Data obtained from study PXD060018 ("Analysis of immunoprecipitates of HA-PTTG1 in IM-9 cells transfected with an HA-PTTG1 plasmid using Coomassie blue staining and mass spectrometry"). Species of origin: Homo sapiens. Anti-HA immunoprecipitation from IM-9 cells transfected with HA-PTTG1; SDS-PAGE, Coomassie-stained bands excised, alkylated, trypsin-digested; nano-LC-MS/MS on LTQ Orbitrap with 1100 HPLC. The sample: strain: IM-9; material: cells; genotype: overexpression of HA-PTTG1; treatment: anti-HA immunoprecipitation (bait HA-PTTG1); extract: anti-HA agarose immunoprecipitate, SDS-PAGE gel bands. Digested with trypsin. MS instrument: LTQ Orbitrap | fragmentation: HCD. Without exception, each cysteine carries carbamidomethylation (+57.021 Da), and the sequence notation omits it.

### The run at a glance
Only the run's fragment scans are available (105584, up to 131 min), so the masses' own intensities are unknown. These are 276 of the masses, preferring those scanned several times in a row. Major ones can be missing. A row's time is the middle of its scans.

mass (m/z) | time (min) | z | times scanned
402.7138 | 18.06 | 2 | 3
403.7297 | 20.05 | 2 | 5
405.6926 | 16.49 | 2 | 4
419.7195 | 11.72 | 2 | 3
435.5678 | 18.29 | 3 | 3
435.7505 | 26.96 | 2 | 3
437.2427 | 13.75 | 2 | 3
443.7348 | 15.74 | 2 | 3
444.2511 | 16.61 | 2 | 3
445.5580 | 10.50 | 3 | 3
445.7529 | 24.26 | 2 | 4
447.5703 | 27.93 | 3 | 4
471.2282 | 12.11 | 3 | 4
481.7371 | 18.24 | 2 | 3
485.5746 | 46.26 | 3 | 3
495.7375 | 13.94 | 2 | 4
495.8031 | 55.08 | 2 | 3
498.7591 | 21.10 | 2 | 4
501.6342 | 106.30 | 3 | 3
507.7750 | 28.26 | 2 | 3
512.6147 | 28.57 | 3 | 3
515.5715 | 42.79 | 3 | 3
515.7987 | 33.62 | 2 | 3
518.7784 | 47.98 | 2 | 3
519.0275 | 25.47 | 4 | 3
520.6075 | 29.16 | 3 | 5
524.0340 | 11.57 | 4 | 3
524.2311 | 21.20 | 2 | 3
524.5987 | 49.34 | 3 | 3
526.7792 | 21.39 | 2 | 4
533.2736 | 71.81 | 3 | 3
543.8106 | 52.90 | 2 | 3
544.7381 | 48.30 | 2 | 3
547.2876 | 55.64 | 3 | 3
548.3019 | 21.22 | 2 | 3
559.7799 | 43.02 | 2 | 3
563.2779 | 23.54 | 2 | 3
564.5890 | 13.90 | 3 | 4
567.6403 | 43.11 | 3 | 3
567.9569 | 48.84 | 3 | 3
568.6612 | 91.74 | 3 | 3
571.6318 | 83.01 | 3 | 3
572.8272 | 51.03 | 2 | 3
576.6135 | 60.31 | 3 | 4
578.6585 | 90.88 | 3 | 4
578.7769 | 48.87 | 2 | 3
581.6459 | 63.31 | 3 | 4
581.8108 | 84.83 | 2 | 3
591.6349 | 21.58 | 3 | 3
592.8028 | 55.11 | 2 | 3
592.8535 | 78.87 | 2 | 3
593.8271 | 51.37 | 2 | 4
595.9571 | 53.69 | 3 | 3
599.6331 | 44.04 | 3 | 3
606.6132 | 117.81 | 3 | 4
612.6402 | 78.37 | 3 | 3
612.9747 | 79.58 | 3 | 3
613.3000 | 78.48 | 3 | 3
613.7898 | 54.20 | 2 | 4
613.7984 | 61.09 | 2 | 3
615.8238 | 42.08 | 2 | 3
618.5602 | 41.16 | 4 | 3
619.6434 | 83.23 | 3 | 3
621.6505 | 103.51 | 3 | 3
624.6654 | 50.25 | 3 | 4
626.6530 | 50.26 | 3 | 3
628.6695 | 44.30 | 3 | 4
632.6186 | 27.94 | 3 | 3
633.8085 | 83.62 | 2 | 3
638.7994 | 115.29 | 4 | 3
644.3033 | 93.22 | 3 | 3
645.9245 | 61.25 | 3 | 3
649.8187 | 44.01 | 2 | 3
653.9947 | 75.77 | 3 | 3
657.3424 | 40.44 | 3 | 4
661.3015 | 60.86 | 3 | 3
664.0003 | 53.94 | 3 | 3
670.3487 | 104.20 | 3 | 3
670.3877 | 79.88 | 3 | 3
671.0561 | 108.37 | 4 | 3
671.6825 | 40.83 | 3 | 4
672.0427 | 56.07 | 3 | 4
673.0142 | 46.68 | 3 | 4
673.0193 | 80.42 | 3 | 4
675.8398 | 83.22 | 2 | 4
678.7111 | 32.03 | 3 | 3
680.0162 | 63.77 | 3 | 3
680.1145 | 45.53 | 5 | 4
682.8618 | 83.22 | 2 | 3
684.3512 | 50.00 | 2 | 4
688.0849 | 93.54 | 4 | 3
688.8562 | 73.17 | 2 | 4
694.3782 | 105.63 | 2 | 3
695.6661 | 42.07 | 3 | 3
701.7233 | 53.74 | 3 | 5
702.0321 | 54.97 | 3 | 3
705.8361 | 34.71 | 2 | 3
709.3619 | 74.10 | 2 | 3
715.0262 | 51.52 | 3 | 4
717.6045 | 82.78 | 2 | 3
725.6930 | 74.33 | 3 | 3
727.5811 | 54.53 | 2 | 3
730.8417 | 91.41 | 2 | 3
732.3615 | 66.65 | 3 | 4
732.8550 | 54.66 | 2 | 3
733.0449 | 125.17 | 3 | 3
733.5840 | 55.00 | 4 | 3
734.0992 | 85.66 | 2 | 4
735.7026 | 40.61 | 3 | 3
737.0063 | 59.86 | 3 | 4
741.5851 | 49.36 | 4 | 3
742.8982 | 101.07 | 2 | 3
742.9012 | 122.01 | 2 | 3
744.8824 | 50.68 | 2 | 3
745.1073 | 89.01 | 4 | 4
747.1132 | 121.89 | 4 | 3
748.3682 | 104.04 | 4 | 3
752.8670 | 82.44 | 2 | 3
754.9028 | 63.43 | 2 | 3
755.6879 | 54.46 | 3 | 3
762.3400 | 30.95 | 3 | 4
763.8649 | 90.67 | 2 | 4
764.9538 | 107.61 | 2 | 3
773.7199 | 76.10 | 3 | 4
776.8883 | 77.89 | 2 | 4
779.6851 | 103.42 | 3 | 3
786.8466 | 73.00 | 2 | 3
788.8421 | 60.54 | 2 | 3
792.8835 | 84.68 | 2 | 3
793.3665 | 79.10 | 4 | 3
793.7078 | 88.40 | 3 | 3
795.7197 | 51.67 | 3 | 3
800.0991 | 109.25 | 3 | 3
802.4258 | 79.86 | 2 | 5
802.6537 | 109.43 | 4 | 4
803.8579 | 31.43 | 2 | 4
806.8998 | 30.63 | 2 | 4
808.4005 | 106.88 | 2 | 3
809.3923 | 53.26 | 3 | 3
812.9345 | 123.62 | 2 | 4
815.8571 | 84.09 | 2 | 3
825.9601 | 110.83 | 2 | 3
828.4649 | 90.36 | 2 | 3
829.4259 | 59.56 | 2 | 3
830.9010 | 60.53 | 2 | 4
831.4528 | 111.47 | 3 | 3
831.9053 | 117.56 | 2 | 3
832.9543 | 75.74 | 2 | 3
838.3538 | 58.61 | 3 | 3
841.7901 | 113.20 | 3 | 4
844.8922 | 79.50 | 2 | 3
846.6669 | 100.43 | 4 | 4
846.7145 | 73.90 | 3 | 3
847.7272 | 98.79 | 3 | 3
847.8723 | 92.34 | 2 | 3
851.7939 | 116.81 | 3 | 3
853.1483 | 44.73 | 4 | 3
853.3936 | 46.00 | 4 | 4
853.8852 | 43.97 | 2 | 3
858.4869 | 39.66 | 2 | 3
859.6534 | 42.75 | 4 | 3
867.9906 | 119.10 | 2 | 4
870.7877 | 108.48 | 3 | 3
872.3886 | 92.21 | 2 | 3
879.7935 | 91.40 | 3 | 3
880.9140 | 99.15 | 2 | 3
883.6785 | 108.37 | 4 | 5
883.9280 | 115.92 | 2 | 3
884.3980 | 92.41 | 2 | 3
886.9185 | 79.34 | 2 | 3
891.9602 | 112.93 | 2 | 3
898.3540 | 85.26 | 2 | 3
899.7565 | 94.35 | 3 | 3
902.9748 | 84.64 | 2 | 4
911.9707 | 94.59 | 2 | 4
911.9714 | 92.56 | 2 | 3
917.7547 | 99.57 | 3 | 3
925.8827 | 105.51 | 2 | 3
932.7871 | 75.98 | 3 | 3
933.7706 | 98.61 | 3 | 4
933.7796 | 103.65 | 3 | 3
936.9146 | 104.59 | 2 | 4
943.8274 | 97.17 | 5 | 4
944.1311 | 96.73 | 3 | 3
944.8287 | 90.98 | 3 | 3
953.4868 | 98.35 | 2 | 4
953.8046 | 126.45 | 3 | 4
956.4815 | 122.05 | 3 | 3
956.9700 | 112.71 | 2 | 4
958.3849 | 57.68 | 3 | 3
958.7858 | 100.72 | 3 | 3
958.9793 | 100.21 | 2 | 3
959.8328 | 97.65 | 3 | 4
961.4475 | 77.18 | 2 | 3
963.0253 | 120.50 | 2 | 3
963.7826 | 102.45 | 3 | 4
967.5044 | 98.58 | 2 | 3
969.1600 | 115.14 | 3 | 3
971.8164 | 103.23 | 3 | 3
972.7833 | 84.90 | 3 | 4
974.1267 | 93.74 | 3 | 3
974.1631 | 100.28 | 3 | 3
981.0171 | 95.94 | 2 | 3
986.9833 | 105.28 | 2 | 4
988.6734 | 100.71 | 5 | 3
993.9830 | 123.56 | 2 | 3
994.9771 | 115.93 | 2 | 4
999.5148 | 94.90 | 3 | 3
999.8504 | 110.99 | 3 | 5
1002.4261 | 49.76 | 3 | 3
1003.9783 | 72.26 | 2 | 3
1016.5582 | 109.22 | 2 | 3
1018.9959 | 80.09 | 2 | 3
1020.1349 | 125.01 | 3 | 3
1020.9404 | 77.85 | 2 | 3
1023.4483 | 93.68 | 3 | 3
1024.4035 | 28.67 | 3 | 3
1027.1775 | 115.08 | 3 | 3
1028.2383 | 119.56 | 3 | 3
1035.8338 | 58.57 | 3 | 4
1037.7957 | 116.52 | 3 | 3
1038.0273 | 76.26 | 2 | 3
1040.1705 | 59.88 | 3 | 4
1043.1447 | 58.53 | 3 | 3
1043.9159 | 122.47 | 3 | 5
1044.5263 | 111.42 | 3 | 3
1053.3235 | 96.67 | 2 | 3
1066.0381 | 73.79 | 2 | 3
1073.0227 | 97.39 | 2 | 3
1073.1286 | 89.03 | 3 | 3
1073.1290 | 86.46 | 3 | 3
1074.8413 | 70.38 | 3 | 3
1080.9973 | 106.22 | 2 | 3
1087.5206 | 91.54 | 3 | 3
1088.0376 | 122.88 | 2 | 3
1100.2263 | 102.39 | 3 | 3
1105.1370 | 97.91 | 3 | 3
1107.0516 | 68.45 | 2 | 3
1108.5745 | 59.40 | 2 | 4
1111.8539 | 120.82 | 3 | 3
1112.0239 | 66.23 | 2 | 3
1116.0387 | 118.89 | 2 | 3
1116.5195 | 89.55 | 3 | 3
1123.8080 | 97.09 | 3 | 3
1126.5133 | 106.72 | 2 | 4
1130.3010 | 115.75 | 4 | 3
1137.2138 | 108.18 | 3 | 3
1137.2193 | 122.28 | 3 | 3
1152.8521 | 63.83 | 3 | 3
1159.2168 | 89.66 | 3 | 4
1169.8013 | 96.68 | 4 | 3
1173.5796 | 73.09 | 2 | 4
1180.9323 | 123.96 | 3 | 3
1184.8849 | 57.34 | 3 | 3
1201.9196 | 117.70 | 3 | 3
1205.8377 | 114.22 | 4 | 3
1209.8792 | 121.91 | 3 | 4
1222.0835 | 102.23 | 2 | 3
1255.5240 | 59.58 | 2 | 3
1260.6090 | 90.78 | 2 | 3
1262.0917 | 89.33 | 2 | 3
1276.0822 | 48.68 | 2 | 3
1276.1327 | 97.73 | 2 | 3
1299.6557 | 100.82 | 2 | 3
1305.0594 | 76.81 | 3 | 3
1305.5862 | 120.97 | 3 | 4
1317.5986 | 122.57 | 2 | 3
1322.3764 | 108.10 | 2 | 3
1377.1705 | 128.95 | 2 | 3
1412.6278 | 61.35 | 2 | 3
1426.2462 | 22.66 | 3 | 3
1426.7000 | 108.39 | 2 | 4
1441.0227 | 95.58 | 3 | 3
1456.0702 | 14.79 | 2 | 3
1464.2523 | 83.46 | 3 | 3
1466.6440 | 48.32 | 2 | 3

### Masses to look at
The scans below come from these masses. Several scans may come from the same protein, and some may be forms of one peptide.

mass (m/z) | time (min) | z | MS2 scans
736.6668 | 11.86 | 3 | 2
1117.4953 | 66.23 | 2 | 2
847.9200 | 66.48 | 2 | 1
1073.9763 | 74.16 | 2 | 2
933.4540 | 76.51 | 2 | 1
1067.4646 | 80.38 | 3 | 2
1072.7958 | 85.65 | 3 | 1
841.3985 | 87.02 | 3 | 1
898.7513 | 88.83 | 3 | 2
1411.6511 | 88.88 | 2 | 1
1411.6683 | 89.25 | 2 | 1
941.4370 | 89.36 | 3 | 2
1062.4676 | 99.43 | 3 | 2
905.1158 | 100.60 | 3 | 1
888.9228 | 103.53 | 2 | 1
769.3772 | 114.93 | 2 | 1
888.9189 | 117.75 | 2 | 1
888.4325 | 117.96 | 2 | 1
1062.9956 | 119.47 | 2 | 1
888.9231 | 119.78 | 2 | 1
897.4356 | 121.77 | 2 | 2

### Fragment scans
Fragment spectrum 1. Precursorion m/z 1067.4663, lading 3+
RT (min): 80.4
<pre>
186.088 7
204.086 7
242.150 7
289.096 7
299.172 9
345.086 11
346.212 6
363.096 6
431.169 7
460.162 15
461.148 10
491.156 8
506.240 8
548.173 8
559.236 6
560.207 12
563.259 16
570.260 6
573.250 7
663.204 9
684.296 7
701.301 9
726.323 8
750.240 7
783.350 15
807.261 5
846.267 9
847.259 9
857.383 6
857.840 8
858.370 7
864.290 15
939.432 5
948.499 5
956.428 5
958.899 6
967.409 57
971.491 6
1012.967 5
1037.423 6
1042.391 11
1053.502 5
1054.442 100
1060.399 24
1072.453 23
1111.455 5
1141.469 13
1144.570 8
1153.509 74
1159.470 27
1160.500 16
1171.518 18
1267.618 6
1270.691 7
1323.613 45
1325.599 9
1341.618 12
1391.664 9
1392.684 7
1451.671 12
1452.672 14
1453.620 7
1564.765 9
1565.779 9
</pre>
Fragment ions: 346.212 -> y3 +AQK | 506.240 -> y4 +C | 563.259 -> y5 +G | 726.323 -> y6 +Y | 783.350 -> y7 +G | 1072.453 -> y9 +SW[Oxidation] | 1171.518 -> y10 +V | 1341.618 -> y12 +GI | 363.096 -> b3 +DSC | 491.156 -> b4 +Q | 548.173 -> b5 +G | 663.204 -> b6 +D | 750.240 -> b7 +S | 807.261 -> b8 +G | 864.290 -> b9 +G | 1060.399 -> b11 +PV | 1159.470 -> b12 +V | 1054.442 -> y9-H2O | 1153.509 -> y10-H2O | 1323.613 -> y12-H2O | 1451.671 -> y13-H2O | 1452.672 -> y13-NH3 | 1564.765 -> y14-H2O | 1012.967 -> y18-NH3^2 | 345.086 -> b3-H2O | 846.267 -> b9-H2O | 847.259 -> b9-NH3 | 1042.391 -> b11-H2O | 1141.469 -> b12-H2O | 186.088 -> internal QG | 242.150 -> internal QL | 289.096 -> internal CQ | 299.172 -> internal GQL | 431.169 -> internal VCNG | 460.162 -> internal CNGQ | 461.148 -> internal CQGD | 1565.779 -> y14-H2O+i
First choice: DSCQGDSGGPVVCNGQLQGIVSW[Oxidation]GYGCAQK, medium
From: Trypsin (P00761, Sus scrofa), a common contaminant, if the peptide is right

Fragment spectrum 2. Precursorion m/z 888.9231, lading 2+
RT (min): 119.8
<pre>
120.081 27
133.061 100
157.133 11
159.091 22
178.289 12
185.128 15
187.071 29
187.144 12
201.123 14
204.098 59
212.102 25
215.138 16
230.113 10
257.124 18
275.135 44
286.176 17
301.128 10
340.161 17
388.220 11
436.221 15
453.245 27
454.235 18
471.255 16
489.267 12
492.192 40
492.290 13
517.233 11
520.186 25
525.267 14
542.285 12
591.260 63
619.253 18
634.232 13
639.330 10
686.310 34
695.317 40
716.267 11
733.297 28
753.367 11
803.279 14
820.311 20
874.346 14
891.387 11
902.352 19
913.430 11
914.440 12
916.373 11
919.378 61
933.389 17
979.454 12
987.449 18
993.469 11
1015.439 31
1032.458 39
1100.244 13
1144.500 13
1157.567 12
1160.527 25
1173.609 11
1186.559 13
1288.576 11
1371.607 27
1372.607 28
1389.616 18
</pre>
Fragment ions: 133.061 -> y1 +N | 204.098 -> y2 +A | 275.135 -> y3 +A | 388.220 -> y4 +I | 489.267 -> y5 +T | 520.186 -> b4 | 619.253 -> b5 +V | 733.297 -> b6 +N | 919.378 -> b7 +W | 1032.458 -> b8 +I | 1160.527 -> b9 +Q | 1288.576 -> b10 +Q | 1389.616 -> b11 +T | 187.071 -> y2-NH3 | 257.124 -> y3-H2O | 471.255 -> y5-H2O | 716.267 -> b6-NH3 | 902.352 -> b7-NH3 | 1015.439 -> b8-NH3 | 1371.607 -> b11-H2O | 1372.607 -> b11-NH3 | 492.192 -> a4 | 591.260 -> a5 | 891.387 -> a7 | 157.133 -> internal IA-CO | 185.128 -> internal IA | 187.144 -> internal TI-CO | 212.102 -> internal QT-H2O | 215.138 -> internal TI | 230.113 -> internal QT | 286.176 -> internal TIA | 301.128 -> internal NW | 159.091 -> immonium W
First choice: VCN[Ammonia-loss]YVNWIQQTIAAN, medium
From: Trypsin (P00761, Sus scrofa), a common contaminant, if the peptide is right

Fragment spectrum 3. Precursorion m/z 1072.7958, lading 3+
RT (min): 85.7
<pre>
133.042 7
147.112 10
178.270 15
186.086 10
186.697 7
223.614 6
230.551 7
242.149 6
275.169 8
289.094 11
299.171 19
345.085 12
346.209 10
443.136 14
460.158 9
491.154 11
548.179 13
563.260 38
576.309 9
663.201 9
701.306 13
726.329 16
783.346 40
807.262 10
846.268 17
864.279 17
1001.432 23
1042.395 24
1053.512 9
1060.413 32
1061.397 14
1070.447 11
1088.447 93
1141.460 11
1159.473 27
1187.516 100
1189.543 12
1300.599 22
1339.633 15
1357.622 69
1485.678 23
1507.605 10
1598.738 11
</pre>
Fragment ions: 147.112 -> y1 +K | 275.169 -> y2 +Q | 346.209 -> y3 +A | 563.260 -> y5 +GC | 726.329 -> y6 +Y | 783.346 -> y7 +G | 1001.432 -> y8 +W[Dioxidation] | 1088.447 -> y9 +S | 1187.516 -> y10 +V | 1300.599 -> y11 +I | 1357.622 -> y12 +G | 1485.678 -> y13 +Q | 1598.738 -> y14 +L | 491.154 -> b4 | 548.179 -> b5 +G | 663.201 -> b6 +D | 807.262 -> b8 +SG | 864.279 -> b9 +G | 1060.413 -> b11 +PV | 1159.473 -> b12 +V | 1070.447 -> y9-H2O | 1339.633 -> y12-H2O | 345.085 -> b3-H2O | 846.268 -> b9-H2O | 1042.395 -> b11-H2O | 1141.460 -> b12-H2O | 186.086 -> internal QG | 242.149 -> internal QL | 299.171 -> internal GQL | 460.158 -> internal CNGQ | 133.042 -> immonium C(cam)
First choice: DSCQGDSGGPVVCNGQLQGIVSW[Dioxidation]GYGCAQK, fairly high
From: Trypsin (P00761, Sus scrofa), a common contaminant

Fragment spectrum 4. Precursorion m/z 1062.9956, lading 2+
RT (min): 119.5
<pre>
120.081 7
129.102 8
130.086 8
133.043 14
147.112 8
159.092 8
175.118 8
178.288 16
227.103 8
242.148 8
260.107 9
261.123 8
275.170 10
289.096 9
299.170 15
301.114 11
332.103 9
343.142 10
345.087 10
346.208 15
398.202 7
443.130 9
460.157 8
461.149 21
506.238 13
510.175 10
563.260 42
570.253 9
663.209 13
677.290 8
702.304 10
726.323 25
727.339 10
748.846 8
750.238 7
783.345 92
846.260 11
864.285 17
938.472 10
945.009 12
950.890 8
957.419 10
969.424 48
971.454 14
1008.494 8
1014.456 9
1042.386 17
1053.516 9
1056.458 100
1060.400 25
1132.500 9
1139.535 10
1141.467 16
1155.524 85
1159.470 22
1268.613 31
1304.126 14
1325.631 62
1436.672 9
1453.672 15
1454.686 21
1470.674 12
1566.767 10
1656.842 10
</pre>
Against scan 3, the neutral mass is about 1091.39 Da lighter. The peaks in common include scan 3's y1, y2, y3, y5, y6 and y7.
Fragment ions: 147.112 -> y1 +K | 275.170 -> y2 +Q | 346.208 -> y3 +A | 506.238 -> y4 +C | 563.260 -> y5 +G | 726.323 -> y6 +Y | 783.345 -> y7 +G | 969.424 -> y8 +W | 1056.458 -> y9 +S | 1155.524 -> y10 +V | 1268.613 -> y11 +I | 1325.631 -> y12 +G | 1453.672 -> y13 +Q | 727.339 -> y13^2 | 1566.767 -> y14 +L | 260.107 -> b2 +VC | 129.102 -> y1-H2O | 130.086 -> y1-NH3 | 1436.672 -> y13-NH3 | 242.148 -> internal QL | 289.096 -> internal GCA | 299.170 -> internal GQL | 332.103 -> internal CNG | 460.157 -> internal CNGQ | 133.043 -> immonium C(cam) | 159.092 -> immonium W | 1454.686 -> y13+i
First choice: VCNGQLQGIVSWGYGCAQK, high
From: Trypsin (P00761, Sus scrofa), a common contaminant

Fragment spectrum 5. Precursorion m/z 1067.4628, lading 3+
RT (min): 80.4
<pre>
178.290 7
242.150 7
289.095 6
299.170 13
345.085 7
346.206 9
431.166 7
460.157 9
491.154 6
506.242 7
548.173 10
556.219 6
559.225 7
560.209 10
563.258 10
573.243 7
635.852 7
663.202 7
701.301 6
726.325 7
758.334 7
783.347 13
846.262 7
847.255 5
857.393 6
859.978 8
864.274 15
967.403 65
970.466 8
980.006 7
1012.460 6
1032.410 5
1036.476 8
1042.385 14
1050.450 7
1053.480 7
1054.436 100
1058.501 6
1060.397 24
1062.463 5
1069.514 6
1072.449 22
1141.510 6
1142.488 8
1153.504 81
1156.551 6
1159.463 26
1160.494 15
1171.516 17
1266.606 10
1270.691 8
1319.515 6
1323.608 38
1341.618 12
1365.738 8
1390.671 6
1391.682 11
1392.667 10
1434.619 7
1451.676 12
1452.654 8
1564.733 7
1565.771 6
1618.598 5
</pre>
Against scan 3, this peptide measures about 16.00 Da lighter. Shared peaks include scan 3's b6, b9, b11, b12, y3, y5, y6 and y7. Moved by the same mass: that scan's y9 to 1072.449, y10 to 1171.516, y12 to 1341.618.
Fragment ions: 346.206 -> y3 +AQK | 506.242 -> y4 +C | 563.258 -> y5 +G | 726.325 -> y6 +Y | 783.347 -> y7 +G | 1072.449 -> y9 +SW[Oxidation] | 1171.516 -> y10 +V | 1341.618 -> y12 +GI | 491.154 -> b4 | 548.173 -> b5 +G | 663.202 -> b6 +D | 864.274 -> b9 +SGG | 1060.397 -> b11 +PV | 1159.463 -> b12 +V | 1319.515 -> b13 +C | 1618.598 -> b16 +NGQ | 1054.436 -> y9-H2O | 1153.504 -> y10-H2O | 1266.606 -> y11-H2O | 1323.608 -> y12-H2O | 1451.676 -> y13-H2O | 1452.654 -> y13-NH3 | 1564.733 -> y14-H2O | 1012.460 -> y18-H2O^2 | 345.085 -> b3-H2O | 846.262 -> b9-H2O | 847.255 -> b9-NH3 | 1042.385 -> b11-H2O | 242.150 -> internal QL | 289.095 -> internal CQ | 299.170 -> internal GQL | 431.166 -> internal VCNG | 460.157 -> internal CNGQ
First choice: DSCQGDSGGPVVCNGQLQGIVSW[Oxidation]GYGCAQK, medium
From: Trypsin (P00761, Sus scrofa), a common contaminant, if the peptide is right

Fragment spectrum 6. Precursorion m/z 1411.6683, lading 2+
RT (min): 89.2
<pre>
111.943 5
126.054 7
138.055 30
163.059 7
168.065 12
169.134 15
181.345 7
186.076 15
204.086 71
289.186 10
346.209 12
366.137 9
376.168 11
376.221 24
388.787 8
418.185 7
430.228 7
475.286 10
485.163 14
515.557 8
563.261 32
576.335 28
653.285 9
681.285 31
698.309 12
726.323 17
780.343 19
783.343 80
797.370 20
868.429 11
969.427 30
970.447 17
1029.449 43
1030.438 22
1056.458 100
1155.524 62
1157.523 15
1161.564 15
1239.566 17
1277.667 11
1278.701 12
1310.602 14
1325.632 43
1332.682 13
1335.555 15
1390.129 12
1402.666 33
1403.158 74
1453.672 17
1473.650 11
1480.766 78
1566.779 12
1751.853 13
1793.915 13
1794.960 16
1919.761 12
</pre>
Compared with scan 4, this peptide measures about 697.35 Da heavier. Shared peaks include scan 4's y6, y7, y8, y9, y10, y12, y13 and y14.
Fragment ions: 346.209 -> y3 +AQK | 563.261 -> y5 +GC | 726.323 -> y6 +Y | 783.343 -> y7 +G | 969.427 -> y8 +W | 1056.458 -> y9 +S | 1155.524 -> y10 +V | 1325.632 -> y12 +GI | 1453.672 -> y13 +Q | 1566.779 -> y14 +L | 1751.853 -> y16 +GQ | 698.309 -> b8 | 797.370 -> b9 +V | 1310.602 -> y25-NH3^2 | 485.163 -> b6-NH3 | 681.285 -> b8-NH3 | 780.343 -> b9-NH3 | 1402.666 -> precursor-H2O^2 | 1403.158 -> precursor-H2O^2+i
First choice: QGDSGGPVVCNGQLQGIVSWGYGCAQK, fairly high
From: Trypsin (P00761, Sus scrofa), a common contaminant

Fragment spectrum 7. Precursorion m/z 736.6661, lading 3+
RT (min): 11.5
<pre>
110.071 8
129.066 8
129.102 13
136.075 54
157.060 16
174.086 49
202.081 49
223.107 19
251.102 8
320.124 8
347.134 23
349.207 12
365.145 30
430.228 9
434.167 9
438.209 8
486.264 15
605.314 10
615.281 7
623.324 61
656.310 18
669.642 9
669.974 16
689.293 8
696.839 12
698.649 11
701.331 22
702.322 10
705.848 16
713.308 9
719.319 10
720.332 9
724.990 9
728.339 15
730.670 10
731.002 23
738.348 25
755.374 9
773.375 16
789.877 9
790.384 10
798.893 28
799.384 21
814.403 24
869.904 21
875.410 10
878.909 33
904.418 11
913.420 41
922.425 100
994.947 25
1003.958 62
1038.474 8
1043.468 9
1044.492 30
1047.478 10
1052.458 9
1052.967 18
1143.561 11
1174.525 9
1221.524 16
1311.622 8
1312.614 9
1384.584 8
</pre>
Fragment ions: 349.207 -> y3 +TTK | 486.264 -> y4 +H | 623.324 -> y5 +H | 738.348 -> y6 +N[Deamidated] | 875.410 -> y7 +H | 438.209 -> y7^2 | 1311.622 -> y11 | 656.310 -> y11^2 | 705.848 -> y12^2 +V | 755.374 -> y13^2 +V | 798.893 -> y14^2 +S | 878.909 -> y15^2 +C | 922.425 -> y16^2 +S | 1003.958 -> y17^2 +Y | 669.642 -> y17^3 | 1047.478 -> y18^2 +S | 698.649 -> y18^3 | 202.081 -> b2 +NS | 365.145 -> b3 +Y | 129.102 -> y1-H2O | 605.314 -> y5-H2O | 720.332 -> y6-H2O | 696.839 -> y12-H2O^2 | 790.384 -> y14-NH3^2 | 869.904 -> y15-H2O^2 | 913.420 -> y16-H2O^2 | 994.947 -> y17-H2O^2 | 1038.474 -> y18-H2O^2 | 347.134 -> b3-H2O | 434.167 -> b4-H2O | 174.086 -> a2 | 223.107 -> internal SY-CO | 251.102 -> internal SY | 110.071 -> immonium H | 136.075 -> immonium Y | 669.974 -> y17^3+i | 1312.614 -> y11+i
First choice: NSYSCSVVHEGLHN[Deamidated]HHTTK, high

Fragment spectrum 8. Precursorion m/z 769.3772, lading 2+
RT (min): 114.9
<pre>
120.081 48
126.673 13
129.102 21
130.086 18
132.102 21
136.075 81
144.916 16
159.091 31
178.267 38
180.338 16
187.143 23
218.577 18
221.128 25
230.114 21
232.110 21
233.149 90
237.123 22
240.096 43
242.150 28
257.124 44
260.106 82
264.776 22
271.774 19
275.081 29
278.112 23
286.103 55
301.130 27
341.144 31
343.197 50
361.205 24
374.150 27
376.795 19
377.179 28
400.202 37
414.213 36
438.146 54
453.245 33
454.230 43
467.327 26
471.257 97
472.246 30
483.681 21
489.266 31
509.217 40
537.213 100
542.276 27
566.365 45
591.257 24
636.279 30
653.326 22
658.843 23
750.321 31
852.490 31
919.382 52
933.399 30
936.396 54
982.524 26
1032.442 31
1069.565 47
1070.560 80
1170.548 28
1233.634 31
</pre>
Fragment ions: 132.102 -> y1 +I | 233.149 -> y2 +T | 361.205 -> y3 +Q | 489.266 -> y4 +Q | 260.106 -> b2 +VC | 374.150 -> b3 +N | 537.213 -> b4 +Y | 636.279 -> b5 +V | 750.321 -> b6 +N | 936.396 -> b7 +W | 343.197 -> y3-H2O | 471.257 -> y4-H2O | 919.382 -> b7-NH3 | 232.110 -> a2 | 509.217 -> a4 | 377.179 -> internal NYV | 414.213 -> internal NWI | 438.146 -> internal CNY | 136.075 -> immonium Y | 159.091 -> immonium W
First choice: VCNYVNWIQQTI, high
From: Trypsin (P00761, Sus scrofa), a common contaminant

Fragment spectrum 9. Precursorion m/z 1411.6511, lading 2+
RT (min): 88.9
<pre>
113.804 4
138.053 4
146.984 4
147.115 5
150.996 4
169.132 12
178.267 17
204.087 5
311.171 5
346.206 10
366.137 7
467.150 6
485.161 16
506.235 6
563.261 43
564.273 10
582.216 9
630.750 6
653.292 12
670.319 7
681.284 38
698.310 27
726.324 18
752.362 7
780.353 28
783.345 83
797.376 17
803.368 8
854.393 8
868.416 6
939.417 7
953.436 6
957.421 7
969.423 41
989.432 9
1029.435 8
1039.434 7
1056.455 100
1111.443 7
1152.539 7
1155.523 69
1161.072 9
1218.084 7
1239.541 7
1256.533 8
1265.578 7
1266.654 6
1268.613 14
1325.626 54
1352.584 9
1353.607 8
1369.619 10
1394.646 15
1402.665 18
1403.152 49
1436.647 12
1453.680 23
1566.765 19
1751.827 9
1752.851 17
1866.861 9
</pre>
Same precursor as scan 6 and at about the same time. Recurring here: that scan's y7, y8, y9, y10, y12, y13, y14 and y16.
Fragment ions: 147.115 -> y1 +K | 346.206 -> y3 +AQ | 506.235 -> y4 +C | 563.261 -> y5 +G | 726.324 -> y6 +Y | 783.345 -> y7 +G | 969.423 -> y8 +W | 1056.455 -> y9 +S | 1155.523 -> y10 +V | 1268.613 -> y11 +I | 1325.626 -> y12 +G | 1453.680 -> y13 +Q | 1566.765 -> y14 +L | 1751.827 -> y16 +GQ | 1161.072 -> y21^2 | 1218.084 -> y23^2 +GG | 698.310 -> b8 | 797.376 -> b9 +V | 957.421 -> b10 +C | 1256.533 -> b13 +NGQ | 1369.619 -> b14 +L | 1039.434 -> y9-NH3 | 1436.647 -> y13-NH3 | 1152.539 -> y21-NH3^2 | 485.161 -> b6-NH3 | 582.216 -> b7-NH3 | 681.284 -> b8-NH3 | 780.353 -> b9-NH3 | 939.417 -> b10-H2O | 1111.443 -> b12-NH3 | 1352.584 -> b14-NH3 | 670.319 -> a8 | 1402.665 -> precursor-H2O^2 | 1403.152 -> precursor-NH3^2 | 311.171 -> internal GGPV
First choice: QGDSGGPVVCNGQLQGIVSWGYGCAQK, high
From: Trypsin (P00761, Sus scrofa), a common contaminant

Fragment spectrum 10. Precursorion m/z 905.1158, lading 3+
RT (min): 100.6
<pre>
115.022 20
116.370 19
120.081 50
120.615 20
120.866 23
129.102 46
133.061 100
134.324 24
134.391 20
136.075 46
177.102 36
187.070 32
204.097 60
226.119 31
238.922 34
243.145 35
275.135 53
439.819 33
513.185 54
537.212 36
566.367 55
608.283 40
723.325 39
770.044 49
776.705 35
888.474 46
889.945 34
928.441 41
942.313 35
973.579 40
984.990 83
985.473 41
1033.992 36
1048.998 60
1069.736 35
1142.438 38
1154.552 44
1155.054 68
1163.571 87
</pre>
Fragment ions: 133.061 -> y1 +N | 204.097 -> y2 +A | 275.135 -> y3 +A | 243.145 -> b2 +NK | 928.441 -> b15^2 | 984.990 -> b16^2 +I | 1163.571 -> b19^2 +QQT | 187.070 -> y2-NH3 | 226.119 -> b2-NH3 | 1154.552 -> b19-H2O^2 | 1155.054 -> b19-NH3^2 | 537.212 -> internal VCNY | 136.075 -> immonium Y
First choice: NKPGVYTKVCNYVNW[Dioxidation]IQQTIAAN, very low
From: Trypsin (P00761, Sus scrofa), a common contaminant, if the peptide is right

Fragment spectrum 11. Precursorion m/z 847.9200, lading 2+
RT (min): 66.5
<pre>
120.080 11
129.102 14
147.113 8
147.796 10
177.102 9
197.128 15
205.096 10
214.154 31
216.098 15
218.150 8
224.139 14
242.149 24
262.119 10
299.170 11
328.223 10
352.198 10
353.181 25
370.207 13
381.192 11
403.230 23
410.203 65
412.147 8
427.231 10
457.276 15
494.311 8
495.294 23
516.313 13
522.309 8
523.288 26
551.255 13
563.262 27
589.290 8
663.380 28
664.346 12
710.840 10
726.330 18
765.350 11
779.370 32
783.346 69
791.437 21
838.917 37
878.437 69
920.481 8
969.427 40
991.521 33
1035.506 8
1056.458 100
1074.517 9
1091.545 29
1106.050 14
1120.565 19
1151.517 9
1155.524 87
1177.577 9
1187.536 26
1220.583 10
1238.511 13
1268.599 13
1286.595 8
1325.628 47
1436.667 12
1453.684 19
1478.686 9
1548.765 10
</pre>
Relative to scan 4, this peptide measures about 430.15 Da lighter. The peaks in common include that scan's y6, y7, y8, y9, y10, y11, y12 and y13.
Fragment ions: 147.113 -> y1 +K | 563.262 -> y5 | 726.330 -> y6 +Y | 783.346 -> y7 +G | 969.427 -> y8 +W | 1056.458 -> y9 +S | 1155.524 -> y10 +V | 1268.599 -> y11 +I | 1325.628 -> y12 +G | 1453.684 -> y13 +Q | 242.149 -> b2 +QL | 370.207 -> b3 +Q | 427.231 -> b4 +G | 129.102 -> y1-H2O | 1436.667 -> y13-NH3 | 1548.765 -> y14-H2O | 224.139 -> b2-H2O | 352.198 -> b3-H2O | 353.181 -> b3-NH3 | 410.203 -> b4-NH3 | 522.309 -> b5-H2O | 523.288 -> b5-NH3 | 214.154 -> a2 | 838.917 -> precursor-H2O^2 | 299.170 -> internal LQG
First choice: QLQGIVSWGYGCAQK, high
From: Trypsin (P00761, Sus scrofa), a common contaminant

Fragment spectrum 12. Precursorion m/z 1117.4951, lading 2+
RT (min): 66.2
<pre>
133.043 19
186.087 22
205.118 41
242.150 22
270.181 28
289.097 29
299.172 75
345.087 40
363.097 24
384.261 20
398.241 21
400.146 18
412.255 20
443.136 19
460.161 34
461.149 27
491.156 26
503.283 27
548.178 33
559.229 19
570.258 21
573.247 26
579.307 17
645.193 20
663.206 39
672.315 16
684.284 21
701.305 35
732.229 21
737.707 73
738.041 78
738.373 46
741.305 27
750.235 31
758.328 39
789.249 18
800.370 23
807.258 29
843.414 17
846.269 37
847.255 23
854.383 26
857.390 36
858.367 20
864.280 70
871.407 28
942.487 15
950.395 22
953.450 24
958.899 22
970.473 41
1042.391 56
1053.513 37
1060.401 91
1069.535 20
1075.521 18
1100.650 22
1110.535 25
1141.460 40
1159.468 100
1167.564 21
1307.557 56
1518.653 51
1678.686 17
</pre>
Compared with scan 3, this peptide measures about 982.39 Da lighter. Shared peaks include scan 3's b4, b5, b6, b8, b9, b11 and b12. Shifted by that mass: scan 3's y13 to 503.283 (y5 here).
Fragment ions: 205.118 -> y2 +VS | 503.283 -> y5 +QGI | 1075.521 -> y10 | 363.097 -> b3 +DSC | 491.156 -> b4 +Q | 548.178 -> b5 +G | 663.206 -> b6 +D | 750.235 -> b7 +S | 807.258 -> b8 +G | 864.280 -> b9 +G | 1060.401 -> b11 +PV | 1159.468 -> b12 +V | 345.087 -> b3-H2O | 645.193 -> b6-H2O | 732.229 -> b7-H2O | 789.249 -> b8-H2O | 846.269 -> b9-H2O | 847.255 -> b9-NH3 | 1042.391 -> b11-H2O | 1141.460 -> b12-H2O | 270.181 -> internal GIV | 299.172 -> internal GQL | 398.241 -> internal QGIV | 412.255 -> internal LQGI | 460.161 -> internal CNGQ | 461.149 -> internal CQGD | 133.043 -> immonium C(cam)
First choice: DSCQGDSGGPVVCNGQLQGIVS, high
From: Trypsin (P00761, Sus scrofa), a common contaminant

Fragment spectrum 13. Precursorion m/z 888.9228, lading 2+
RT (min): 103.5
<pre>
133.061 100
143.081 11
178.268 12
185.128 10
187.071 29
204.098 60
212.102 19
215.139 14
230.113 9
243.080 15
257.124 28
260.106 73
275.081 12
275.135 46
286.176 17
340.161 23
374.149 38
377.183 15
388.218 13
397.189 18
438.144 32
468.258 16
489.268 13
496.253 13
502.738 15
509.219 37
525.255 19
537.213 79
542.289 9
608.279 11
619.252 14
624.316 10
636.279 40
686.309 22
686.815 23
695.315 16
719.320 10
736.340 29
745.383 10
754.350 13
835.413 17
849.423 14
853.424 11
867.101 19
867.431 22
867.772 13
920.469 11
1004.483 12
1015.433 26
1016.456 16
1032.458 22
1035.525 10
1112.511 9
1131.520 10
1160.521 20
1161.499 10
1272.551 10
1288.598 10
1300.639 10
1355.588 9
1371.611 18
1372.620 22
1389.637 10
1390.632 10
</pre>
Against scan 8, this peptide measures about 239.09 Da heavier. Recurring here: scan 8's b2, b3, b4 and b5.
Fragment ions: 133.061 -> y1 +N | 204.098 -> y2 +A | 275.135 -> y3 +A | 388.218 -> y4 +I | 489.268 -> y5 +T | 745.383 -> y7 +QQ | 260.106 -> b2 +VC | 374.149 -> b3 +N | 537.213 -> b4 +Y | 636.279 -> b5 +V | 1032.458 -> b8 +N[Ammonia-loss]WI | 1160.521 -> b9 +Q | 1389.637 -> b11 +QT | 187.071 -> y2-NH3 | 257.124 -> y3-H2O | 619.252 -> b5-NH3 | 1015.433 -> b8-NH3 | 1371.611 -> b11-H2O | 509.219 -> a4 | 143.081 -> internal AA | 185.128 -> internal IA | 212.102 -> internal QT-H2O | 215.139 -> internal TI | 230.113 -> internal QT | 275.081 -> internal CN | 286.176 -> internal TIA | 377.183 -> internal NYV | 397.189 -> internal N[Ammonia-loss]WI | 438.144 -> internal CNY | 496.253 -> internal VN[Ammonia-loss]WI | 1372.620 -> b11-H2O+i | 1390.632 -> b11+i
First choice: VCNYVN[Ammonia-loss]WIQQTIAAN, medium
From: Trypsin (P00761, Sus scrofa), a common contaminant, if the peptide is right

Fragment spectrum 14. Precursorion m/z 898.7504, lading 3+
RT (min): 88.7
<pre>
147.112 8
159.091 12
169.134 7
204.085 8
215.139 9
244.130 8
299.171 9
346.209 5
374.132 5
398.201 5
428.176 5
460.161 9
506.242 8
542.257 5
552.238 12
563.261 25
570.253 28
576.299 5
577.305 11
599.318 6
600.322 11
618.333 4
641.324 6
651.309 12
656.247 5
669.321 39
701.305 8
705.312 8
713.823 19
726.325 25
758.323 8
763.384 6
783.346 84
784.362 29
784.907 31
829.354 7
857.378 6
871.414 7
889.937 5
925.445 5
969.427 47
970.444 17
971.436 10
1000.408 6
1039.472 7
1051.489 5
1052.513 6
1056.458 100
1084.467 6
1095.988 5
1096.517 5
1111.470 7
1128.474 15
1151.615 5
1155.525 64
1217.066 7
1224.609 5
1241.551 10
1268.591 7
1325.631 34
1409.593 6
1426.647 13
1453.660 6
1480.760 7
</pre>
Against scan 9, this peptide measures about 128.06 Da lighter. The peaks in common include that scan's y4, y5, y6, y7, y8, y9, y10 and y12. Moved by the same mass: that scan's b8 to 570.253 (b7 here), b9 to 669.321 (b8 here), b10 to 829.354 (b9 here), b13 to 1128.474 (b12 here), b14 to 1241.551 (b13 here).
Fragment ions: 147.112 -> y1 +K | 346.209 -> y3 +AQ | 506.242 -> y4 +C | 563.261 -> y5 +G | 726.325 -> y6 +Y | 783.346 -> y7 +G | 969.427 -> y8 +W | 1056.458 -> y9 +S | 1155.525 -> y10 +V | 1325.631 -> y12 +GI | 374.132 -> b5 | 570.253 -> b7 +PV | 669.321 -> b8 +V | 829.354 -> b9 +C | 1000.408 -> b11 +NG | 1128.474 -> b12 +Q | 1241.551 -> b13 +L | 1426.647 -> b15 +QG | 552.238 -> b7-H2O | 651.309 -> b8-H2O | 542.257 -> a7 | 641.324 -> a8 | 299.171 -> internal GQL | 460.161 -> internal CNGQ | 159.091 -> immonium W
First choice: GDSGGPVVCNGQLQGIVSWGYGCAQK, high
From: Trypsin (P00761, Sus scrofa), a common contaminant

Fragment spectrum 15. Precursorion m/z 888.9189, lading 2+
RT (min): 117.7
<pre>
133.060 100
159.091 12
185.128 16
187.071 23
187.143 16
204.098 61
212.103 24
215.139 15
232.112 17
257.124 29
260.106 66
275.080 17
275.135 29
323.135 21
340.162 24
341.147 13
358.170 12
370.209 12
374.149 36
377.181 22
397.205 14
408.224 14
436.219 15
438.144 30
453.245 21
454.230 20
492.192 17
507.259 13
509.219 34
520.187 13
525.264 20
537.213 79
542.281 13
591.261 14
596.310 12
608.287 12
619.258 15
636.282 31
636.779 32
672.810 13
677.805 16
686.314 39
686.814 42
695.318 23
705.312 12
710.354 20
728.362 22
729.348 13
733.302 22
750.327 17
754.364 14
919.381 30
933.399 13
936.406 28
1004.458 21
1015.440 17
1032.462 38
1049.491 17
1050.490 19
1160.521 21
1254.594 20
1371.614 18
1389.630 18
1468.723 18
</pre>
Compared with scan 8, the neutral mass is about 239.08 Da heavier. The peaks in common include scan 8's b2, b3, b4, b5, b6 and b7. Shifted by that mass: that scan's y4 to 728.362 (y7 here).
Fragment ions: 133.060 -> y1 +N | 204.098 -> y2 +A | 275.135 -> y3 +A | 728.362 -> y7 | 260.106 -> b2 +VC | 374.149 -> b3 +N | 537.213 -> b4 +Y | 636.282 -> b5 +V | 750.327 -> b6 +N | 936.406 -> b7 +W | 1049.491 -> b8 +I | 1160.521 -> b9 +Q[Ammonia-loss] | 1389.630 -> b11 +QT | 187.071 -> y2-NH3 | 257.124 -> y3-H2O | 370.209 -> y4-H2O | 710.354 -> y7-H2O | 520.187 -> b4-NH3 | 619.258 -> b5-NH3 | 733.302 -> b6-NH3 | 919.381 -> b7-NH3 | 1032.462 -> b8-NH3 | 1371.614 -> b11-H2O | 232.112 -> a2 | 509.219 -> a4 | 608.287 -> a5 | 185.128 -> internal IA | 187.143 -> internal TI-CO | 215.139 -> internal TI | 275.080 -> internal CN | 323.135 -> internal Q[Ammonia-loss]QT-H2O | 341.147 -> internal Q[Ammonia-loss]QT | 377.181 -> internal NYV | 438.144 -> internal CNY | 454.230 -> internal IQ[Ammonia-loss]QT | 159.091 -> immonium W | 1050.490 -> b8+i
First choice: VCNYVNWIQ[Ammonia-loss]QTIAAN, medium / VCNYVNWIQQ[Ammonia-loss]TIAAN, very low
Too few site-determining ions to place the modification firmly.
From: Trypsin (P00761, Sus scrofa), a common contaminant, if the peptide is right

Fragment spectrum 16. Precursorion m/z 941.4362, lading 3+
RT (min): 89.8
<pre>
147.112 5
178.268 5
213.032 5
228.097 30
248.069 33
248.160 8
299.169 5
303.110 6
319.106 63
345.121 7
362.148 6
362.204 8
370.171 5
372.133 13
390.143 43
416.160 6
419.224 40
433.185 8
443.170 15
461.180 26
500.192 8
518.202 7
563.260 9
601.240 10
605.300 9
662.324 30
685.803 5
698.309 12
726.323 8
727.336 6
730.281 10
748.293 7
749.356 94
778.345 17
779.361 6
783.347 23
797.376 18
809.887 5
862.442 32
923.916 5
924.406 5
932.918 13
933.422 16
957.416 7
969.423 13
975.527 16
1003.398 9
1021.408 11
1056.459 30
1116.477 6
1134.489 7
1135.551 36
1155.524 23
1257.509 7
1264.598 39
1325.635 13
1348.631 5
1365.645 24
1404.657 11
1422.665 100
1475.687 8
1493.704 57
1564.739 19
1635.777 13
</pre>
Same neutral mass as scan 9, in a different charge state. Shared peaks include scan 9's y1, y5, y6, y7, y8, y9, y10 and y12.
Fragment ions: 147.112 -> y1 +K | 563.260 -> y5 | 726.323 -> y6 +Y | 783.347 -> y7 +G | 969.423 -> y8 +W | 1056.459 -> y9 +S | 1155.524 -> y10 +V | 1325.635 -> y12 +GI | 698.309 -> b8 | 797.376 -> b9 +V | 957.416 -> b10 +C | 779.361 -> b9-H2O
First choice: QGDSGGPVVCNGQLQGIVSWGYGCAQK, fairly high
From: Trypsin (P00761, Sus scrofa), a common contaminant

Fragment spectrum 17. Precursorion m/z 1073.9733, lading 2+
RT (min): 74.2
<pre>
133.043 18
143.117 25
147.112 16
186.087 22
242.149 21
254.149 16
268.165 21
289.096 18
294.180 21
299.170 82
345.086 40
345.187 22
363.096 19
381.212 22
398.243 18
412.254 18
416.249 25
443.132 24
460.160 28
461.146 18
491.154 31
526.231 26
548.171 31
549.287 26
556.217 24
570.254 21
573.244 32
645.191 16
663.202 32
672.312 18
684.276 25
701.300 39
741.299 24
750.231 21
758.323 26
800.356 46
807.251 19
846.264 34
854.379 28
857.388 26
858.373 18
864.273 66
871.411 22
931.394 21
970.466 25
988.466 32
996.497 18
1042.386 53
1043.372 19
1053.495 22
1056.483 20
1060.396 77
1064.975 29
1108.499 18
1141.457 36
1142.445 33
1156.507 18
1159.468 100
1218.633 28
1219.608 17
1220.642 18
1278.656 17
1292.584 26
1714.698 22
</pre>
Against scan 12, this peptide measures about 87.04 Da lighter. Shared peaks include that scan's b4, b5, b6, b7, b8, b9, b11 and b12. Shifted by that mass: scan 12's y5 to 416.249 (y4 here).
Fragment ions: 416.249 -> y4 | 363.096 -> b3 +DSC | 491.154 -> b4 +Q | 548.171 -> b5 +G | 663.202 -> b6 +D | 750.231 -> b7 +S | 807.251 -> b8 +G | 864.273 -> b9 +G | 1060.396 -> b11 +PV | 1159.468 -> b12 +V | 345.086 -> b3-H2O | 645.191 -> b6-H2O | 846.264 -> b9-H2O | 1042.386 -> b11-H2O | 1043.372 -> b11-NH3 | 1141.457 -> b12-H2O | 1142.445 -> b12-NH3 | 1714.698 -> b17-NH3 | 1064.975 -> precursor-H2O^2 | 254.149 -> internal GPV | 299.170 -> internal GQL | 412.254 -> internal LQGI | 460.160 -> internal CNGQ | 461.146 -> internal CQGD | 133.043 -> immonium C(cam)
First choice: DSCQGDSGGPVVCNGQLQGIV, high
From: Trypsin (P00761, Sus scrofa), a common contaminant

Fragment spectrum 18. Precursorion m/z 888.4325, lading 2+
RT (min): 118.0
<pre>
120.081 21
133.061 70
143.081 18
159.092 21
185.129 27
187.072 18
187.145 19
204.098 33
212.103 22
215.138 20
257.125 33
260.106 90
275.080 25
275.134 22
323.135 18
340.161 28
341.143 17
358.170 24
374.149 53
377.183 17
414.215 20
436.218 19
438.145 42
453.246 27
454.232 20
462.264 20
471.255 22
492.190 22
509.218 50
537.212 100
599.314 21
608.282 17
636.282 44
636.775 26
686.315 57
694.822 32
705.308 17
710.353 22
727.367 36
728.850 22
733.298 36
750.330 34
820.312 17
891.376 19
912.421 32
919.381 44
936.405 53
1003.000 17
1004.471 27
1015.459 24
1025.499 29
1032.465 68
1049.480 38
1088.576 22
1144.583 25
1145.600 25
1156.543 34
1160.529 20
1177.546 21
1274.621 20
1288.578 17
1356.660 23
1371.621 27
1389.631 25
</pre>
Relative to scan 8, the neutral mass is about 238.11 Da heavier. Recurring here: that scan's b2, b3, b4, b5, b6 and b7. Shifted by that mass: that scan's y2 to 471.255 (y5 here), y3 to 599.314 (y6 here), y4 to 727.367 (y7 here).
Fragment ions: 133.061 -> y1 +N | 204.098 -> y2 +A | 275.134 -> y3 +A | 471.255 -> y5 +T[Dehydrated]I | 599.314 -> y6 +Q | 727.367 -> y7 +Q | 260.106 -> b2 +VC | 374.149 -> b3 +N | 537.212 -> b4 +Y | 636.282 -> b5 +V | 750.330 -> b6 +N | 936.405 -> b7 +W | 1049.480 -> b8 +I | 1177.546 -> b9 +Q | 187.072 -> y2-NH3 | 257.125 -> y3-H2O | 453.246 -> y5-H2O | 454.232 -> y5-NH3 | 710.353 -> y7-NH3 | 733.298 -> b6-NH3 | 919.381 -> b7-NH3 | 1032.465 -> b8-NH3 | 1288.578 -> b10-NH3 | 1371.621 -> b11-NH3 | 509.218 -> a4 | 608.282 -> a5 | 143.081 -> internal AA | 185.129 -> internal IA | 212.103 -> internal QT[Dehydrated] | 275.080 -> internal CN | 340.161 -> internal QQT[Dehydrated] | 377.183 -> internal NYV | 414.215 -> internal NWI | 438.145 -> internal CNY | 159.092 -> immonium W
First choice: VCNYVNWIQQT[Dehydrated]IAAN, fairly high
From: Trypsin (P00761, Sus scrofa), a common contaminant

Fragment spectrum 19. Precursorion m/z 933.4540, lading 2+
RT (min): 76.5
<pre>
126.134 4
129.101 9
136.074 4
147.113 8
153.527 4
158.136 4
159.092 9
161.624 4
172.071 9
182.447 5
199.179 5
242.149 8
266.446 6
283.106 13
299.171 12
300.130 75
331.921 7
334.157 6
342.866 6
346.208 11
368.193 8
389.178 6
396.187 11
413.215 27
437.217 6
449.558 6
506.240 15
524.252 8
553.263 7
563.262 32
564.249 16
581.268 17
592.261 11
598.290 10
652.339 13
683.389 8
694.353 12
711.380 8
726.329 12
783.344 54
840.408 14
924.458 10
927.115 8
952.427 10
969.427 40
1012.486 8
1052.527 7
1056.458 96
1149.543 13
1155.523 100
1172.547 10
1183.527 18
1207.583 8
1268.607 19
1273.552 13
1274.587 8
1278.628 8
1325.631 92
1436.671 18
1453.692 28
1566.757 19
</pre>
Relative to scan 11, the neutral mass is about 171.07 Da heavier. The peaks in common include that scan's y6, y7, y8, y9, y10, y11, y12 and y13. Shifted by that mass: that scan's b2 to 413.215 (b4 here), b4 to 598.290 (b6 here).
Fragment ions: 147.113 -> y1 +K | 346.208 -> y3 +AQ | 506.240 -> y4 +C | 563.262 -> y5 +G | 726.329 -> y6 +Y | 783.344 -> y7 +G | 969.427 -> y8 +W | 1056.458 -> y9 +S | 1155.523 -> y10 +V | 1268.607 -> y11 +I | 1325.631 -> y12 +G | 1453.692 -> y13 +Q | 172.071 -> b2 +NG | 300.130 -> b3 +Q | 413.215 -> b4 +L | 598.290 -> b6 +QG | 711.380 -> b7 +I | 129.101 -> y1-H2O | 1436.671 -> y13-NH3 | 283.106 -> b3-NH3 | 396.187 -> b4-NH3 | 524.252 -> b5-NH3 | 581.268 -> b6-NH3 | 694.353 -> b7-NH3 | 683.389 -> a7 | 242.149 -> internal QL | 299.171 -> internal GQL | 136.074 -> immonium Y | 159.092 -> immonium W
First choice: NGQLQGIVSWGYGCAQK, high
From: Trypsin (P00761, Sus scrofa), a common contaminant

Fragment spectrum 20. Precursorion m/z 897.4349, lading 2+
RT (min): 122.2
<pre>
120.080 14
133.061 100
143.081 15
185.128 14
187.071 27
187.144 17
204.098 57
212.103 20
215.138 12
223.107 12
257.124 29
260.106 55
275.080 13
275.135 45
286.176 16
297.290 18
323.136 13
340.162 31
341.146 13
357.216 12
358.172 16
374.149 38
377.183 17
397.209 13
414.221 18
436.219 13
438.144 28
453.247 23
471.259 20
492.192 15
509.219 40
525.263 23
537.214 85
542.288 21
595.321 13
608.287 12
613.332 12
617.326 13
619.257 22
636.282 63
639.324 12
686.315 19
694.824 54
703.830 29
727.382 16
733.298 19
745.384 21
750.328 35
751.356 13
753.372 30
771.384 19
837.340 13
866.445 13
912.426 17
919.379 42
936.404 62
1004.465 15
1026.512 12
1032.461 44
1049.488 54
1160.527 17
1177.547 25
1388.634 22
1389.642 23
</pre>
Against scan 18, this peptide measures about 18.00 Da heavier. The peaks in common include scan 18's b5, b6, b7, b8, b9, y1, y2 and y3. Moved by the same mass: scan 18's y6 to 617.326, y7 to 745.384.
Fragment ions: 133.061 -> y1 +N | 204.098 -> y2 +A | 275.135 -> y3 +A | 617.326 -> y6 +QTI | 745.384 -> y7 +Q | 260.106 -> b2 +VC | 374.149 -> b3 +N | 537.214 -> b4 +Y | 636.282 -> b5 +V | 750.328 -> b6 +N | 936.404 -> b7 +W | 1049.488 -> b8 +I | 1177.547 -> b9 +Q | 187.071 -> y2-NH3 | 257.124 -> y3-H2O | 471.259 -> y5-H2O | 619.257 -> b5-NH3 | 733.298 -> b6-NH3 | 919.379 -> b7-NH3 | 1032.461 -> b8-NH3 | 1160.527 -> b9-NH3 | 1388.634 -> b11-H2O | 509.219 -> a4 | 608.287 -> a5 | 143.081 -> internal AA | 185.128 -> internal IA | 187.144 -> internal TI-CO | 215.138 -> internal TI | 275.080 -> internal CN | 286.176 -> internal TIA | 340.162 -> internal QQT-H2O | 357.216 -> internal TIAA | 358.172 -> internal QQT | 377.183 -> internal NYV | 438.144 -> internal CNY | 1389.642 -> b11-H2O+i
First choice: VCNYVNWIQQTIAAN, high
From: Trypsin (P00761, Sus scrofa), a common contaminant

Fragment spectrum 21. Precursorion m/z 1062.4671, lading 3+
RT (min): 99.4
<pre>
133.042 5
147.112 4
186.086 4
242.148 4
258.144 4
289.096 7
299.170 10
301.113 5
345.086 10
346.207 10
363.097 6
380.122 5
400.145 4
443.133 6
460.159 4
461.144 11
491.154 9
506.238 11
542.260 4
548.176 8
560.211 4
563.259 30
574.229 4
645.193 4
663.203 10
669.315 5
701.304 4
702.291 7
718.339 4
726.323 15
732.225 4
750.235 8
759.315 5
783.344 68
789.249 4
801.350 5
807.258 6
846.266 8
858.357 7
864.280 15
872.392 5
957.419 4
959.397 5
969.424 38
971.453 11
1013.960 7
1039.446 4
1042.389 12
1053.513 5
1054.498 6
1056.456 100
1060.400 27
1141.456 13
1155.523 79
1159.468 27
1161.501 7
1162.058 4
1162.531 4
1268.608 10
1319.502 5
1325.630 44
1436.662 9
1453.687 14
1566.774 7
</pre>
Against scan 3, the neutral mass is about 30.99 Da lighter. Shared peaks include scan 3's b9, b11, b12, y1, y3, y5, y6 and y7.
Fragment ions: 147.112 -> y1 +K | 346.207 -> y3 +AQ | 506.238 -> y4 +C | 563.259 -> y5 +G | 726.323 -> y6 +Y | 783.344 -> y7 +G | 969.424 -> y8 +W | 1056.456 -> y9 +S | 1155.523 -> y10 +V | 1268.608 -> y11 +I | 1325.630 -> y12 +G | 1453.687 -> y13 +Q | 1566.774 -> y14 +L | 1013.960 -> y18^2 | 363.097 -> b3 +DSC | 491.154 -> b4 +Q | 548.176 -> b5 +G | 663.203 -> b6 +D | 750.235 -> b7 +S | 807.258 -> b8 +G | 864.280 -> b9 +G | 1060.400 -> b11 +PV | 1159.468 -> b12 +V | 1319.502 -> b13 +C | 258.144 -> y2-NH3 | 1436.662 -> y13-NH3 | 718.339 -> y13-H2O^2 | 345.086 -> b3-H2O | 645.193 -> b6-H2O | 732.225 -> b7-H2O | 789.249 -> b8-H2O | 846.266 -> b9-H2O | 1042.389 -> b11-H2O | 1141.456 -> b12-H2O | 186.086 -> internal QG | 242.148 -> internal QL | 289.096 -> internal CQ | 299.170 -> internal GQL | 301.113 -> internal QGD | 461.144 -> internal CQGD | 133.042 -> immonium C(cam)
First choice: DSCQGDSGGPVVCN[Deamidated]GQLQGIVSWGYGCAQK, medium / DSCQGDSGGPVVCNGQLQGIVSWGYGCAQK selected as M+1, very low
From: Trypsin (P00761, Sus scrofa), a common contaminant

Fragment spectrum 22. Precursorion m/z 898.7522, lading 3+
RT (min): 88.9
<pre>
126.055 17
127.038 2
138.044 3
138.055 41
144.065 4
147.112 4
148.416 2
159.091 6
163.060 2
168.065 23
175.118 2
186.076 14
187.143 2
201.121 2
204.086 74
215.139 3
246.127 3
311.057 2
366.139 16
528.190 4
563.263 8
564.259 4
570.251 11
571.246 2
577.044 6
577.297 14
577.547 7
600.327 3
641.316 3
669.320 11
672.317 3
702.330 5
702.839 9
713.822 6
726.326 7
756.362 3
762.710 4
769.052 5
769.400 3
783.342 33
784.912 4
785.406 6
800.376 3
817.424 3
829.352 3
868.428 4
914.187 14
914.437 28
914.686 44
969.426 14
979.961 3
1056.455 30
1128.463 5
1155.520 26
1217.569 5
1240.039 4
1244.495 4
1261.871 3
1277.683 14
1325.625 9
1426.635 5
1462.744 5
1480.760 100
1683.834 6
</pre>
Same precursor as scan 14 and at about the same time. The peaks in common include that scan's y1, y5, y6, y7, y8, y9, y10 and y12.
Fragment ions: 147.112 -> y1 +K | 563.263 -> y5 | 726.326 -> y6 +Y | 783.342 -> y7 +G | 969.426 -> y8 +W | 1056.455 -> y9 +S | 1155.520 -> y10 +V | 1325.625 -> y12 +GI | 570.251 -> b7 | 669.320 -> b8 +V | 829.352 -> b9 +C | 1128.463 -> b12 +NGQ | 1426.635 -> b15 +LQG | 159.091 -> immonium W
First choice: GDSGGPVVCNGQLQGIVSWGYGCAQK, high
From: Trypsin (P00761, Sus scrofa), a common contaminant

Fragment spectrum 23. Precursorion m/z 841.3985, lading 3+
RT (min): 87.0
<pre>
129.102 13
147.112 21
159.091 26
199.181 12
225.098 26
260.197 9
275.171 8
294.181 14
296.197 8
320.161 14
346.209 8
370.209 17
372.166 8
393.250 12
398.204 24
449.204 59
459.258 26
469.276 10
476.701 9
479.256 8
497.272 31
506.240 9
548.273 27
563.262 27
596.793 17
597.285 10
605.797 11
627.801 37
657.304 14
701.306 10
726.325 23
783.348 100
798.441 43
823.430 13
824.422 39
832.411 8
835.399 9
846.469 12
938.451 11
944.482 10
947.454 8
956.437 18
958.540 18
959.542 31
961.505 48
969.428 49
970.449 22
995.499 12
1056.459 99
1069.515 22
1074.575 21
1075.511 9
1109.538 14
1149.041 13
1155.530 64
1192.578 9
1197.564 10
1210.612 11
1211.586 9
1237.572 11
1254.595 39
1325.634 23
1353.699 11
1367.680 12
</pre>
Compared with scan 14, this peptide measures about 172.06 Da lighter. Shared peaks include that scan's y4, y5, y6, y7, y8, y9, y10 and y12. Moved by the same mass: that scan's b7 to 398.204 (b5 here), b8 to 497.272 (b6 here), b9 to 657.304 (b7 here), b12 to 956.437 (b10 here), b13 to 1069.515 (b11 here).
Fragment ions: 147.112 -> y1 +K | 275.171 -> y2 +Q | 346.209 -> y3 +A | 506.240 -> y4 +C | 563.262 -> y5 +G | 726.325 -> y6 +Y | 783.348 -> y7 +G | 969.428 -> y8 +W | 1056.459 -> y9 +S | 1155.530 -> y10 +V | 1325.634 -> y12 +GI | 398.204 -> b5 | 497.272 -> b6 +V | 657.304 -> b7 +C | 956.437 -> b10 +NGQ | 1069.515 -> b11 +L | 1197.564 -> b12 +Q | 1254.595 -> b13 +G | 1367.680 -> b14 +I | 129.102 -> y1-H2O | 476.701 -> y8-NH3^2 | 1237.572 -> b13-NH3 | 370.209 -> a5 | 469.276 -> a6 | 835.399 -> precursor-H2O^3 | 296.197 -> internal PVV | 159.091 -> immonium W
First choice: SGGPVVCNGQLQGIVSWGYGCAQK, high
From: Trypsin (P00761, Sus scrofa), a common contaminant

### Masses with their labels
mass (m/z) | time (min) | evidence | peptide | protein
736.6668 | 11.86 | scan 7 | NSYSCSVVHEGLHN[Deamidated]HHTTK | -
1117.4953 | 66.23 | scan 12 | DSCQGDSGGPVVCNGQLQGIVS | Trypsin (P00761) of Sus scrofa, a contaminant
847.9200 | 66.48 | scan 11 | QLQGIVSWGYGCAQK | Trypsin (P00761) of Sus scrofa, a contaminant
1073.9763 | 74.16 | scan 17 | DSCQGDSGGPVVCNGQLQGIV | Trypsin (P00761) of Sus scrofa, a contaminant
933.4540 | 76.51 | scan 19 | NGQLQGIVSWGYGCAQK | Trypsin (P00761) of Sus scrofa, a contaminant
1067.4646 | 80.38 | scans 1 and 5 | DSCQGDSGGPVVCNGQLQGIVSW[Oxidation]GYGCAQK (uncertain) | Trypsin (P00761) of Sus scrofa, a contaminant, if the peptide is right
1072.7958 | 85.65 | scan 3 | DSCQGDSGGPVVCNGQLQGIVSW[Dioxidation]GYGCAQK | Trypsin (P00761) of Sus scrofa, a contaminant
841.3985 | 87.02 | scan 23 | SGGPVVCNGQLQGIVSWGYGCAQK | Trypsin (P00761) of Sus scrofa, a contaminant
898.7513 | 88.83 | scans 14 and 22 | GDSGGPVVCNGQLQGIVSWGYGCAQK | Trypsin (P00761) of Sus scrofa, a contaminant
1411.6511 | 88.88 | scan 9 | QGDSGGPVVCNGQLQGIVSWGYGCAQK | Trypsin (P00761) of Sus scrofa, a contaminant
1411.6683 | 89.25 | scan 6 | QGDSGGPVVCNGQLQGIVSWGYGCAQK | Trypsin (P00761) of Sus scrofa, a contaminant
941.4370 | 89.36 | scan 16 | QGDSGGPVVCNGQLQGIVSWGYGCAQK | Trypsin (P00761) of Sus scrofa, a contaminant
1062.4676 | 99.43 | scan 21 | DSCQGDSGGPVVCN[Deamidated]GQLQGIVSWGYGCAQK (modification uncertain) | Trypsin (P00761) of Sus scrofa, a contaminant
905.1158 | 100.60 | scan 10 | NKPGVYTKVCNYVNW[Dioxidation]IQQTIAAN (only a guess) | Trypsin (P00761) of Sus scrofa, a contaminant, if the peptide is right
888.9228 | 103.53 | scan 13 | VCNYVN[Ammonia-loss]WIQQTIAAN (uncertain) | Trypsin (P00761) of Sus scrofa, a contaminant, if the peptide is right
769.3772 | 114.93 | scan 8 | VCNYVNWIQQTI | Trypsin (P00761) of Sus scrofa, a contaminant
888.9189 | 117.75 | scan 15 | VCNYVNWIQ[Ammonia-loss]QTIAAN (uncertain) | Trypsin (P00761) of Sus scrofa, a contaminant, if the peptide is right
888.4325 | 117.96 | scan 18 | VCNYVNWIQQT[Dehydrated]IAAN | Trypsin (P00761) of Sus scrofa, a contaminant
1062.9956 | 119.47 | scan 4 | VCNGQLQGIVSWGYGCAQK | Trypsin (P00761) of Sus scrofa, a contaminant
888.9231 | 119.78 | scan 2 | VCN[Ammonia-loss]YVNWIQQTIAAN (uncertain) | Trypsin (P00761) of Sus scrofa, a contaminant, if the peptide is right
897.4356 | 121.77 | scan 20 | VCNYVNWIQQTIAAN | Trypsin (P00761) of Sus scrofa, a contaminant

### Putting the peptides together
- Scans 3, 4, 6, 8, 9, 11, 12, 14, 16, 17, 18, 19, 20, 21, 22 and 23: 11 peptides of Trypsin (P00761, Sus scrofa), a common contaminant. These scans cover residues 179-208 and 217-231 of its 231 residues. Scans 1, 2, 5, 10, 13 and 15 may belong here too.